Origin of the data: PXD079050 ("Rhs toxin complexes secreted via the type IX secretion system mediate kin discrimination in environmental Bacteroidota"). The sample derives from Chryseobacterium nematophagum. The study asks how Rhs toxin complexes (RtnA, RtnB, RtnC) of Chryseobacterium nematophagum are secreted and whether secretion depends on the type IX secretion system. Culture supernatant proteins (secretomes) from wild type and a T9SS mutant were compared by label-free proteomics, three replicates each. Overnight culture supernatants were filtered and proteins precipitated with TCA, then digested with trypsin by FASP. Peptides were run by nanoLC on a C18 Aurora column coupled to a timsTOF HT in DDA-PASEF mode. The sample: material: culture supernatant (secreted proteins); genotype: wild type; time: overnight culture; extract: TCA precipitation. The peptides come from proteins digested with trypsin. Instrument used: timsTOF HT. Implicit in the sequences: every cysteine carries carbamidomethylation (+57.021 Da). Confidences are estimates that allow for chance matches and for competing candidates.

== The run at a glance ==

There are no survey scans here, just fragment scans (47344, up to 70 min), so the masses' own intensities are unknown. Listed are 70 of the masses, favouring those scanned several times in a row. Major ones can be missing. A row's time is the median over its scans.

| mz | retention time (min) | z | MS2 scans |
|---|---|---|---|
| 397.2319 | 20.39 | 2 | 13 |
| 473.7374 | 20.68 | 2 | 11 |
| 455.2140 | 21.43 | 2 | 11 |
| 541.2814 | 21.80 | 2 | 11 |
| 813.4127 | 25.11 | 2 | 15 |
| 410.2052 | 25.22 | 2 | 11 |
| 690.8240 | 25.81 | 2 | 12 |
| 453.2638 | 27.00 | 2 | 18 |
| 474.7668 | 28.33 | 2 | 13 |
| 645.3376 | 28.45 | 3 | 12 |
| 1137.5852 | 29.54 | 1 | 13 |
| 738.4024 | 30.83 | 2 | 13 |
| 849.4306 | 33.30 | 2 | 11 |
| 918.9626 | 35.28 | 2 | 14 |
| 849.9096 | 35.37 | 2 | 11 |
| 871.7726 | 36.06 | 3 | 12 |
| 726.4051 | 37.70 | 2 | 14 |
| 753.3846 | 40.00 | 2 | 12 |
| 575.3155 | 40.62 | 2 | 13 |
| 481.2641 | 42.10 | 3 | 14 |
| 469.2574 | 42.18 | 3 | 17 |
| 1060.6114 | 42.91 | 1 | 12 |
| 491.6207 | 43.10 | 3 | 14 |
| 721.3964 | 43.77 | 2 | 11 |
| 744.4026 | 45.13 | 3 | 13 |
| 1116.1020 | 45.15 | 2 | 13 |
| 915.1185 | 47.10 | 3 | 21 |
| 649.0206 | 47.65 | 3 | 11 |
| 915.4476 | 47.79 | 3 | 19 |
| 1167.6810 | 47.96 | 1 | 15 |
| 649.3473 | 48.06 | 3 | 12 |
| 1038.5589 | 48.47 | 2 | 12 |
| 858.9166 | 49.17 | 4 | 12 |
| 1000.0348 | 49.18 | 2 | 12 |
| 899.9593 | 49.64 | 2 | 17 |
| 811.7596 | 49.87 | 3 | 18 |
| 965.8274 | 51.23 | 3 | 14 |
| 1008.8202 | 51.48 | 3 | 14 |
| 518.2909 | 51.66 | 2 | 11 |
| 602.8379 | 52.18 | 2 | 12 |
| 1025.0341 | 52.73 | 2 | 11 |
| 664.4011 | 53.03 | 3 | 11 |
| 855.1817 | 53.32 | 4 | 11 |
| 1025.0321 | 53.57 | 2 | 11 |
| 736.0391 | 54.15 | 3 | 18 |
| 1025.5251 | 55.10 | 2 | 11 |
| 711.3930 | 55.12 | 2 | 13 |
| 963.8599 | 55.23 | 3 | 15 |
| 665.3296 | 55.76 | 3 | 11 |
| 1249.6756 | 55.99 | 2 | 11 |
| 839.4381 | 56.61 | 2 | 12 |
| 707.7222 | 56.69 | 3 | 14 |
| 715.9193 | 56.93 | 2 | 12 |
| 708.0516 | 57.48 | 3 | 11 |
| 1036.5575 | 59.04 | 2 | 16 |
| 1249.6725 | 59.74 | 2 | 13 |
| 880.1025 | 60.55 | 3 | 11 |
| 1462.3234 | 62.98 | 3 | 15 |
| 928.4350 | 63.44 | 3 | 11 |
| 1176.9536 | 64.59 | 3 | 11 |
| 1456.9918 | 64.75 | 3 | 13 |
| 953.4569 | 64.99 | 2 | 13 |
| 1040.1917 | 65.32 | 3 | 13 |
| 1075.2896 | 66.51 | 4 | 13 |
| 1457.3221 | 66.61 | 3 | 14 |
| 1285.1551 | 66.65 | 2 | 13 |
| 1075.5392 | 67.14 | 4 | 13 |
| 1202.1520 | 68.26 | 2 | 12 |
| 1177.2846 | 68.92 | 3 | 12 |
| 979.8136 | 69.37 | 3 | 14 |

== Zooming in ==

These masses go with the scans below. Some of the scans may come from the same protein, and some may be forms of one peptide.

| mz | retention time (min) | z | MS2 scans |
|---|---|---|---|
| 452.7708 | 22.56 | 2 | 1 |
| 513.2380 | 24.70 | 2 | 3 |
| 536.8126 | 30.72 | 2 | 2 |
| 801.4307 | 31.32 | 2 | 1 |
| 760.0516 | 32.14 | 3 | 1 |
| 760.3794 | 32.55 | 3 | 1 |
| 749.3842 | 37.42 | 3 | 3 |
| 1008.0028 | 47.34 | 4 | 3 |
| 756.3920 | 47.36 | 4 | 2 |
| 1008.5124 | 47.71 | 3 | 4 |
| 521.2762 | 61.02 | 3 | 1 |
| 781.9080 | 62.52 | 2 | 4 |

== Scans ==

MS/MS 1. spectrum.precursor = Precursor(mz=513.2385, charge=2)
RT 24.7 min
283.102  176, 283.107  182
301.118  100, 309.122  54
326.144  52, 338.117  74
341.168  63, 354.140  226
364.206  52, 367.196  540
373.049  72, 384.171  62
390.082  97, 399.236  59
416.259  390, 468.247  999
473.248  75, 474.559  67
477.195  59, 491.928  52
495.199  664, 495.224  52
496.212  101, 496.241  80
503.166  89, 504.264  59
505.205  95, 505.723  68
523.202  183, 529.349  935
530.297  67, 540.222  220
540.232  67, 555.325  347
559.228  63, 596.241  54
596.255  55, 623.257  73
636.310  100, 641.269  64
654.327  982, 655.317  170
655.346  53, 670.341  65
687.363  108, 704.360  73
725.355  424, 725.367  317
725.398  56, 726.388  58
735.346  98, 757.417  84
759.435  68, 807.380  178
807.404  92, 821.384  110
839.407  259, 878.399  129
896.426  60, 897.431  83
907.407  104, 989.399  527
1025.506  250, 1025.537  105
Ranked matches:
1. EGNAWTYGK 99%
Source protein: GEVED domain-containing protein (D1632_15945, A0A3M7LAN5)
Explained peaks: y4 = 468.247, y5 = 654.327, y3 = 367.196, y6 = 725.367, y7 = 839.407, b4-H2O = 354.140, b5-H2O = 540.222, b3-H2O = 283.102, y7-H2O = 821.384, b3 = 301.118, y5-H2O = 636.310, b6-H2O = 641.269, y8 = 896.426

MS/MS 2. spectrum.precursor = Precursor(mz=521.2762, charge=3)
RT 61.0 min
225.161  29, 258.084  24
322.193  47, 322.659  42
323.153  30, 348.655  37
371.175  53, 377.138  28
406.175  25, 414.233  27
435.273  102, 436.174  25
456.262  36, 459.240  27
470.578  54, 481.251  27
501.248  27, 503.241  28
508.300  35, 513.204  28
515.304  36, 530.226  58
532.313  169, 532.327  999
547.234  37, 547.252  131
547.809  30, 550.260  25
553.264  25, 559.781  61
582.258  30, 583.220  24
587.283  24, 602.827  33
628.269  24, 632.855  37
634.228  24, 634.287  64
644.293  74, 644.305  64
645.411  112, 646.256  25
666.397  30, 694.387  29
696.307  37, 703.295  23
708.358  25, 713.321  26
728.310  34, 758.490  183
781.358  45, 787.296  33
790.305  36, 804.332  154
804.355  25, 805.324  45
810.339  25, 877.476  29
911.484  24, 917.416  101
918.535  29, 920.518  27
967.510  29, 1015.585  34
Ranked matches:
1. IGFDNPCLLPIFR 99%
Source protein: GEVED domain-containing protein (D1632_15945, A0A3M7LAN5)
Explained peaks: y4 = 532.327, y6 = 758.490, b7 = 804.332, b5 = 547.252, y5 = 645.411, y3 = 435.273, b8 = 917.416, b6 = 644.305, b5-NH3 = 530.226, int. PCL = 371.175, y2 = 322.193, y4-NH3 = 515.304, y8++ = 508.300, y8 = 1015.585, b7-NH3 = 787.296, y7 = 918.535

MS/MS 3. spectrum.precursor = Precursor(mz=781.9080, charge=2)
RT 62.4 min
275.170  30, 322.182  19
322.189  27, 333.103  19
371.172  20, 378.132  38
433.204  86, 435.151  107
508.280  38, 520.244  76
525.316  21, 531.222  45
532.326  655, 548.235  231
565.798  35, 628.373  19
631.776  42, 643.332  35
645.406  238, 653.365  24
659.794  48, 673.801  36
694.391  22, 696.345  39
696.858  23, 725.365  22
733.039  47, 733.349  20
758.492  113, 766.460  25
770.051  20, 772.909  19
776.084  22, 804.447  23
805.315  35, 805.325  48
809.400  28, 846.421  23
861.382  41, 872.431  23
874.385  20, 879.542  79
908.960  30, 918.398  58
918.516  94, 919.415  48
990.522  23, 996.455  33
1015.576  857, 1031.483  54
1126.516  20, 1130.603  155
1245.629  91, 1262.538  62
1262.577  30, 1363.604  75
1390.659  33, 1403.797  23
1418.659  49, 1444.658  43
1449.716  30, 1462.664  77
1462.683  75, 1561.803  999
Relative to scan 2, this peptide measures about 0.99 Da heavier. Shared peaks include that scan's y2, y4, y5, y6, y7 and y8. Shifted by that mass: that scan's b5 to 548.235, b7 to 805.315, b8 to 918.398.
Ranked matches:
1. IGFDN(deam)PCLLPIFR 99%
Source protein: GEVED domain-containing protein (D1632_15945, A0A3M7LAN5)
Explained peaks: y8 = 1015.576, y4 = 532.326, y5 = 645.406, b5 = 548.235, y9 = 1130.603, y6 = 758.492, int. GFDN(deam) = 435.151, y7 = 918.516, y10 = 1245.629, b4 = 433.204, a5 = 520.244, b8 = 918.398, b9 = 1031.483, int. FDN(deam) = 378.132, y9++ = 565.798, b7 = 805.315, y12 = 1449.716, y2 = 322.189, y11++ = 696.858, int. PCLLPI = 694.391, y12++ = 725.365, int. PCL = 371.172, precursor-H2O++ = 772.909, y5-NH3 = 628.373

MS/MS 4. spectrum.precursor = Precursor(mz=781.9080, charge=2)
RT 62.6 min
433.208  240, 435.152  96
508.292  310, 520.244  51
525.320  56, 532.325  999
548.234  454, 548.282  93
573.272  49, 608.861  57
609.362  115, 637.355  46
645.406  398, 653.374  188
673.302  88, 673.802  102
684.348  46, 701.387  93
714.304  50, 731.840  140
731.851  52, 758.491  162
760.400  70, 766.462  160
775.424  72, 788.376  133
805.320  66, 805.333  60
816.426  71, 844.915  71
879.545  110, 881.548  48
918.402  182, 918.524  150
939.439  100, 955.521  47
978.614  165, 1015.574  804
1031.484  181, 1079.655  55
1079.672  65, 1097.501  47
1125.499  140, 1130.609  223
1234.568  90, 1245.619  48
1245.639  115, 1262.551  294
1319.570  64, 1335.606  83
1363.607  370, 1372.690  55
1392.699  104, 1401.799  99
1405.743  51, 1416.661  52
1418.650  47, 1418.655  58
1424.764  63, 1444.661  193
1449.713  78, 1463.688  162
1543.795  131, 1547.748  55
The same precursor as scan 3 and at about the same time. Recurring here: scan 3's y4, y5, y6, y7, y8, y9, y10 and y12.
Ranked matches:
1. IGFDN(deam)PCLLPIFR 99%
Source protein: GEVED domain-containing protein (D1632_15945, A0A3M7LAN5)
Explained peaks: y4 = 532.325, y8 = 1015.574, b5 = 548.234, y5 = 645.406, y8++ = 508.292, b4 = 433.208, y9 = 1130.609, b8 = 918.402, b9 = 1031.484, y6 = 758.491, y7 = 918.524, y10 = 1245.639, y11 = 1392.699, int. GFDN(deam) = 435.152, y12 = 1449.713, b7 = 805.320, a5 = 520.244

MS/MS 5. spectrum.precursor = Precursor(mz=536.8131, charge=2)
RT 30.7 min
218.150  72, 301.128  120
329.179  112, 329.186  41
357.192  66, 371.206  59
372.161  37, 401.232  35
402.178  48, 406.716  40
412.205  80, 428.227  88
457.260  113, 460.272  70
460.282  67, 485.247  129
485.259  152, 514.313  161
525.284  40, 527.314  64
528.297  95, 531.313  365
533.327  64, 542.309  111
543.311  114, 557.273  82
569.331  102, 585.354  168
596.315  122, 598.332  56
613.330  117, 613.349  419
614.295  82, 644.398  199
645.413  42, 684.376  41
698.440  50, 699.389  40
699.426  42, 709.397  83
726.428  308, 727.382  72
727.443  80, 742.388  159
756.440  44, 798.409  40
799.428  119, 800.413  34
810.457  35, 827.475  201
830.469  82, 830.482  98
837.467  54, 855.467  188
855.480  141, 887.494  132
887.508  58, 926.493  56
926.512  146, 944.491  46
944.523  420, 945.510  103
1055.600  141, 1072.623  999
Ranked matches:
1. KGGWIALEAK 99%
Source protein: GEVED domain-containing protein (D1632_15945, A0A3M7LAN5)
Explained peaks: precursor = 1072.623, y9 = 944.523, b6 = 613.349, y5 = 531.313, b7 = 726.428, a8 = 827.475, y6 = 644.398, b8 = 855.467, a6 = 585.354, a5 = 514.313, b9 = 926.512, y8 = 887.494, b6-NH3 = 596.315, int. GGW = 301.128, y3-H2O = 329.179, b5 = 542.309, y7 = 830.482, precursor-NH3++ = 528.297, int. GWIA = 428.227, b7-NH3 = 709.397, b4-NH3 = 412.205, y2 = 218.150, y4 = 460.272, int. GWI = 357.192, int. WIA = 371.206, b8-H2O = 837.467, a7 = 698.440, b5-NH3 = 525.284

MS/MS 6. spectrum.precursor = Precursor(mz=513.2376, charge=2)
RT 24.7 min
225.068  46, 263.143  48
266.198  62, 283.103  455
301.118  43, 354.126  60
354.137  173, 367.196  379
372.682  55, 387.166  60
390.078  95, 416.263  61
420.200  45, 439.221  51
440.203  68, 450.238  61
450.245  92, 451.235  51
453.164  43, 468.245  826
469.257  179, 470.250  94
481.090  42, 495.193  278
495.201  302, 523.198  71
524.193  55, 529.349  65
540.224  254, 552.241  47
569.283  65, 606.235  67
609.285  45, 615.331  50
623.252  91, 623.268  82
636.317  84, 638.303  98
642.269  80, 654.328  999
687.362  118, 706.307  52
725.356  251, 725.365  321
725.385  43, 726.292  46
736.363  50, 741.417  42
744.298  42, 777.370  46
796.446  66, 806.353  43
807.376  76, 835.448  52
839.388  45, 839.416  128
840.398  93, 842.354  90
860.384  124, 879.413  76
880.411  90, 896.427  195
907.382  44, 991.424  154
The same precursor as scan 1 and at about the same time. The peaks in common include that scan's b3, y3, y4, y5, y6, y7 and y8.
Ranked matches:
1. EGNAWTYGK 99%
Source protein: GEVED domain-containing protein (D1632_15945, A0A3M7LAN5)
Explained peaks: y5 = 654.328, y4 = 468.245, b3-H2O = 283.103, y3 = 367.196, y6 = 725.365, b5-H2O = 540.224, y8 = 896.427, b4-H2O = 354.137, y7 = 839.416, y5-H2O = 636.317, y8-NH3 = 879.413, y8-NH3++ = 440.203, y4-H2O = 450.238, y7++ = 420.200, b3 = 301.118

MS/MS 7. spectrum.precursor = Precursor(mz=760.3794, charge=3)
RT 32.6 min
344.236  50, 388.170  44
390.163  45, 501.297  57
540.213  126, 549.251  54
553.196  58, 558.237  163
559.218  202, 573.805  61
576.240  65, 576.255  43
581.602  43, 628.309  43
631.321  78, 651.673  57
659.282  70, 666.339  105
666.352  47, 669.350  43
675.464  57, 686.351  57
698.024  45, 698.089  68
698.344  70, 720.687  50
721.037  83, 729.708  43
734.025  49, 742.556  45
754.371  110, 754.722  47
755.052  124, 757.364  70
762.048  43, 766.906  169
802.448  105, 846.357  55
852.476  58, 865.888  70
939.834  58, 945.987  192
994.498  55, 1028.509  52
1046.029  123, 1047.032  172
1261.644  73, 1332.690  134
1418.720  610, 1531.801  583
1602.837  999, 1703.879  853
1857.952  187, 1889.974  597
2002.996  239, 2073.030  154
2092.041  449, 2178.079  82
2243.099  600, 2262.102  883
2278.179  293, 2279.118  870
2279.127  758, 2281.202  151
Ranked matches:
1. TSSNWTALSADGSLKPNQ(deam)TTAK 50%
2. TSSNWTALSADGSLKPN(deam)QTTAK 35%
Source protein: GEVED domain-containing protein (D1632_15945, A0A3M7LAN5), if the peptide is right
Explained peaks for the leading candidate: y16 = 1602.837, precursor = 2279.118, y17 = 1703.879, y14 = 1418.720, y18 = 1889.974, y15 = 1531.801, b5-NH3 = 559.218, b5-H2O = 558.237, y20-H2O = 2073.030, y20++ = 1046.029, precursor-H2O+++ = 754.371, y13++ = 666.339, y21 = 2178.079, b6-H2O = 659.282, b5 = 576.240, b4 = 390.163

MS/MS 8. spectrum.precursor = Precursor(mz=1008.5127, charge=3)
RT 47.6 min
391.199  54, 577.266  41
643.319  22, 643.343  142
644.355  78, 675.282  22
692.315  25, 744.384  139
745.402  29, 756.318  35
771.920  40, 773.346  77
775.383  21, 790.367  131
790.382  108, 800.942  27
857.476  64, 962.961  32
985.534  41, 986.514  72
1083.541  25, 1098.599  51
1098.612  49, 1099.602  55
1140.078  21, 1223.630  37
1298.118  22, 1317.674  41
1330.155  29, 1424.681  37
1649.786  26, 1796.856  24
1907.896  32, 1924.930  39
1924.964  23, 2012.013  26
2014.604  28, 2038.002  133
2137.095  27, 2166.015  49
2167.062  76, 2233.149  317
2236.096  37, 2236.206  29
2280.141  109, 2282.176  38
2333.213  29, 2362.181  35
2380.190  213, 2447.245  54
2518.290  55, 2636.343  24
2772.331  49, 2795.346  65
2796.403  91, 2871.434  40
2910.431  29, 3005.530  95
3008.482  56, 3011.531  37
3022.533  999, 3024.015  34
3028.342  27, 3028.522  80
Ranked matches:
1. INYDANVPTDHLAGPAFQIQITPPSTNK isolated at M+1 80%
2. INYDANVPTDHLAGPAFQIQ(deam)ITPPSTNK 10%
Source protein: GEVED domain-containing protein (D1632_15945, A0A3M7LAN5)
Explained peaks for the leading candidate: precursor = 3022.533, y21 = 2233.149, b22 = 2380.190, y6 = 643.343, y7 = 744.384, b19 = 2038.002, b7 = 790.367, b7-NH3 = 773.346, y26 = 2795.346, y8 = 857.476, b3 = 391.199, y10 = 1098.612, y9 = 985.534, b5 = 577.266, b18 = 1924.930, y23++ = 1223.630, b13 = 1424.681, b22-H2O = 2362.181, b18++ = 962.961, b18-NH3 = 1907.896, b16 = 1649.786, b20++ = 1083.541, b17 = 1796.856, b21++ = 1140.078

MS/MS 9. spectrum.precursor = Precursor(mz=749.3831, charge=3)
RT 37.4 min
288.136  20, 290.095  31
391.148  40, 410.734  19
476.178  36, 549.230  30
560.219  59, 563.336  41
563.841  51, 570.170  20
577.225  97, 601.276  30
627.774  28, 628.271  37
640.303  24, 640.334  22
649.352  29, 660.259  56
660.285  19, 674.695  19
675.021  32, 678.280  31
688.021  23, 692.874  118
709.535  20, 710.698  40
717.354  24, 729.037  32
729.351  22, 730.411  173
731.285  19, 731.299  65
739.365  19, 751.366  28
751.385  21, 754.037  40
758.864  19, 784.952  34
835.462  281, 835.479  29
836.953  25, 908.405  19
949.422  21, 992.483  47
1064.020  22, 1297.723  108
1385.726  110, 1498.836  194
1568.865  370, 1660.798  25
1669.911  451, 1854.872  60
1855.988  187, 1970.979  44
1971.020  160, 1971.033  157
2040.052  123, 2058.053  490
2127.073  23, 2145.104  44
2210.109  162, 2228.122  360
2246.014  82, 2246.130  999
Ranked matches:
1. TSSDWTALSGDGPLKPSQATVK 90%
Source protein: GEVED domain-containing protein (D1632_15945, A0A3M7LAN5)
Explained peaks: precursor = 2246.130, y20 = 2058.053, y17 = 1669.911, y16 = 1568.865, y17++ = 835.462, y18 = 1855.988, y7 = 730.411, y19 = 1971.020, y20-H2O = 2040.052, y14++ = 692.874, y13 = 1297.723, b5 = 577.225, b7-H2O = 731.299, b6-H2O = 660.259, y11++ isotope = 563.841, b20-NH3++ = 992.483, y21 = 2145.104, y11++ = 563.336, b4 = 391.148, int. SSDW = 476.178, b6 = 678.280, a5 = 549.230, y13++ = 649.352, y21-H2O = 2127.073, b9 = 949.422, int. WT = 288.136, b15++ = 758.864

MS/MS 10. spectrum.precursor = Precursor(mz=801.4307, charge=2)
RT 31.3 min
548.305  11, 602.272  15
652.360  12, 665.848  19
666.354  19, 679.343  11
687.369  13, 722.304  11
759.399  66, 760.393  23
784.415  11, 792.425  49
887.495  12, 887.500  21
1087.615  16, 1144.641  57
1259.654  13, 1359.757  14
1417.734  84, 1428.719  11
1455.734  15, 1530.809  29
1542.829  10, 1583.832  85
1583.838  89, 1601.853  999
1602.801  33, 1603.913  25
Ranked matches:
1. ALSADGSLKPNQTTAK 99%
Source protein: GEVED domain-containing protein (D1632_15945, A0A3M7LAN5)
Explained peaks: precursor = 1601.853, y14 = 1417.734, y7 = 759.399, y11 = 1144.641, precursor-H2O++ = 792.425, y15 = 1530.809, y13++ isotope = 666.354, y13++ = 665.848, y10 = 1087.615, b15 = 1455.734, b7 = 602.272, y12 = 1259.654, y8 = 887.495, y5 = 548.305

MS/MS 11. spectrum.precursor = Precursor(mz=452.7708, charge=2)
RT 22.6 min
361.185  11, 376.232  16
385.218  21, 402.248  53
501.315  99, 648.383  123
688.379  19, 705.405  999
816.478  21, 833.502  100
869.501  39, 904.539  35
Ranked matches:
1. AKGFVLNR 99%
Source protein: GEVED domain-containing protein (D1632_15945, A0A3M7LAN5)
Explained peaks: y6 = 705.405, y5 = 648.383, y7 = 833.502, y4 = 501.315, y3 = 402.248, precursor = 904.539, y3-NH3 = 385.218, y7-NH3 = 816.478, y6-NH3 = 688.379

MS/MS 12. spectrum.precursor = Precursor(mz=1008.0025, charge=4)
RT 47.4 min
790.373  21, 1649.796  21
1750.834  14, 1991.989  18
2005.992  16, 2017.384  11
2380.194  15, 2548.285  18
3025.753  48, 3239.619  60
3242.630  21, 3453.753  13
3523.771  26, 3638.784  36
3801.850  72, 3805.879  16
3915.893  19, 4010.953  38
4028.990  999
Ranked matches:
1. INYDANVPTDHLAGPAFQIQITPPSTNKEGNAWTYGK 90%
Source protein: GEVED domain-containing protein (D1632_15945, A0A3M7LAN5)
Explained peaks: precursor = 4028.990, y35 = 3801.850, y30 = 3239.619, y34 = 3638.784, y33 = 3523.771, b7 = 790.373, b16 = 1649.796, y36 = 3915.893, y23 = 2548.285, y18 = 1991.989, b22 = 2380.194, y16 = 1750.834

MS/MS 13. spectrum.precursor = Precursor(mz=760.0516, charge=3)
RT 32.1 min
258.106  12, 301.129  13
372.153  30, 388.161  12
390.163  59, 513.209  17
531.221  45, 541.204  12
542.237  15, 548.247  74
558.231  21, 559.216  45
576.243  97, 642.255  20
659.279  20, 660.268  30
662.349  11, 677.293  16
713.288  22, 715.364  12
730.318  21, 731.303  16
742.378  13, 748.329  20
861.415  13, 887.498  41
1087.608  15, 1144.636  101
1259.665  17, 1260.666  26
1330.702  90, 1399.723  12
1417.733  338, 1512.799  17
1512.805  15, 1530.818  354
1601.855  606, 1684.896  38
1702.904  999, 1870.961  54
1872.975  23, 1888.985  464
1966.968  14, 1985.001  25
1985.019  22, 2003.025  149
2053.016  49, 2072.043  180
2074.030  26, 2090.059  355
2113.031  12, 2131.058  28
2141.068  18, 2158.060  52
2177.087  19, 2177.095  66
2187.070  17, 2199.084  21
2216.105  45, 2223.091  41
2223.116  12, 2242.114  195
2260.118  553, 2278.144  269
Relative to scan 10, this peptide measures about 676.29 Da heavier. The peaks in common include that scan's y8, y10, y11, y12, y14 and y15.
Ranked matches:
1. TSSNWTALSADGSLKPNQTTAK 99%
Source protein: GEVED domain-containing protein (D1632_15945, A0A3M7LAN5)
Explained peaks: y17 = 1702.904, y16 = 1601.855, y18 = 1888.985, y20 = 2090.059, y15 = 1530.818, y14 = 1417.733, precursor = 2278.144, y20-H2O = 2072.043, y19 = 2003.025, y11 = 1144.636, b5 = 576.243, y13 = 1330.702, a5 = 548.247, b4 = 390.163, y18-H2O = 1870.961, b5-NH3 = 559.216, y8 = 887.498, y17-H2O = 1684.896, b6-NH3 = 660.268, b4-H2O = 372.153, y12 isotope = 1260.666, y19-H2O = 1985.001, b5-H2O = 558.231, b7-H2O = 730.318, b7 = 748.329, b6-H2O = 659.279, y21 = 2177.087, y15-H2O = 1512.799, y12 = 1259.665, b7-NH3 = 731.303, b6 = 677.293, y10 = 1087.608, int. NW = 301.129, b8 = 861.415, y7-NH3 = 742.378, y14-H2O = 1399.723, int. SNW = 388.161, b3-H2O = 258.106, y6 = 662.349

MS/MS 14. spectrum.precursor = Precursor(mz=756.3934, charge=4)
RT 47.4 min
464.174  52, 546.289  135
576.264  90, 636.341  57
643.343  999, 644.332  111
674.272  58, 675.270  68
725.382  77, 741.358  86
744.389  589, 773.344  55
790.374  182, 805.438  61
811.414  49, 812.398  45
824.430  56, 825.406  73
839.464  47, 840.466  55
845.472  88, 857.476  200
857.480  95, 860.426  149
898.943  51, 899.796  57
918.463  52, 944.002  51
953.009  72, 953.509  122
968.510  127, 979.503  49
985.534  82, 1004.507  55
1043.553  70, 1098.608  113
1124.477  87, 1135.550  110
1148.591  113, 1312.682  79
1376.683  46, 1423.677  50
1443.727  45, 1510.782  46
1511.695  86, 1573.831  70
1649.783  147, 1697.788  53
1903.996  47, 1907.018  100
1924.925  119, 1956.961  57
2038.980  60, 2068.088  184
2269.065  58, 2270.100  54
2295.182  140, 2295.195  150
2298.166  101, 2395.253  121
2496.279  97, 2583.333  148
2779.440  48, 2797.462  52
Relative to scan 12, this peptide measures about 1006.44 Da lighter. Shared peaks include scan 12's b7 and b16. Moved by the same mass: scan 12's y16 to 744.389 (y7 here), y18 to 985.534 (y9 here).
Ranked matches:
1. INYDANVPTDHLAGPAFQIQITPPSTNK 90%
Source protein: GEVED domain-containing protein (D1632_15945, A0A3M7LAN5)
Explained peaks: y6 = 643.343, y7 = 744.389, y8 = 857.476, b7 = 790.374, b16 = 1649.783, y5 = 546.289, y9-NH3 = 968.510, b18 = 1924.925, y10 = 1098.608, b14++ = 741.358, y9 = 985.534, b16++ = 825.406, b6-NH3 = 674.272, b7-NH3 = 773.344, b17++ = 898.943, y8-H2O = 839.464

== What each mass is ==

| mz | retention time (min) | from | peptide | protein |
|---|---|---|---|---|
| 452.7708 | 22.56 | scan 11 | AKGFVLNR | GEVED domain-containing protein (A0A3M7LAN5) |
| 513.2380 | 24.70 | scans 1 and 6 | EGNAWTYGK | GEVED domain-containing protein (A0A3M7LAN5) |
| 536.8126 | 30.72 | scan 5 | KGGWIALEAK | GEVED domain-containing protein (A0A3M7LAN5) |
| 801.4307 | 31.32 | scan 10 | ALSADGSLKPNQTTAK | GEVED domain-containing protein (A0A3M7LAN5) |
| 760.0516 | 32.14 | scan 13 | TSSNWTALSADGSLKPNQTTAK | GEVED domain-containing protein (A0A3M7LAN5) |
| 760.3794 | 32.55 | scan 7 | TSSNWTALSADGSLKPNQ(deam)TTAK (only a guess) | GEVED domain-containing protein (A0A3M7LAN5), if the peptide is right |
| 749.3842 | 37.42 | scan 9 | TSSDWTALSGDGPLKPSQATVK | GEVED domain-containing protein (A0A3M7LAN5) |
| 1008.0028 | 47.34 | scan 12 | INYDANVPTDHLAGPAFQIQITPPSTNKEGNAWTYGK | GEVED domain-containing protein (A0A3M7LAN5) |
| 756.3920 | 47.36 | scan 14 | INYDANVPTDHLAGPAFQIQITPPSTNK | GEVED domain-containing protein (A0A3M7LAN5) |
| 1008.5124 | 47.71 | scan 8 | INYDANVPTDHLAGPAFQIQITPPSTNK isolated at M+1 (uncertain) | GEVED domain-containing protein (A0A3M7LAN5) |
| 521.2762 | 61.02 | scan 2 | IGFDNPCLLPIFR | GEVED domain-containing protein (A0A3M7LAN5) |
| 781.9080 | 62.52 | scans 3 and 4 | IGFDN(deam)PCLLPIFR | GEVED domain-containing protein (A0A3M7LAN5) |

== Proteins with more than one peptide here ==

- Scans 1, 2, 3, 4, 5, 6, 8, 9, 10, 11, 12, 13 and 14: 9 peptides of GEVED domain-containing protein (D1632_15945, A0A3M7LAN5). These scans cover residues 2226-2262, 2339-2360, 2695-2716, 2782-2794 and 2937-2954 of its 3014 residues. Scan 7 may belong here too.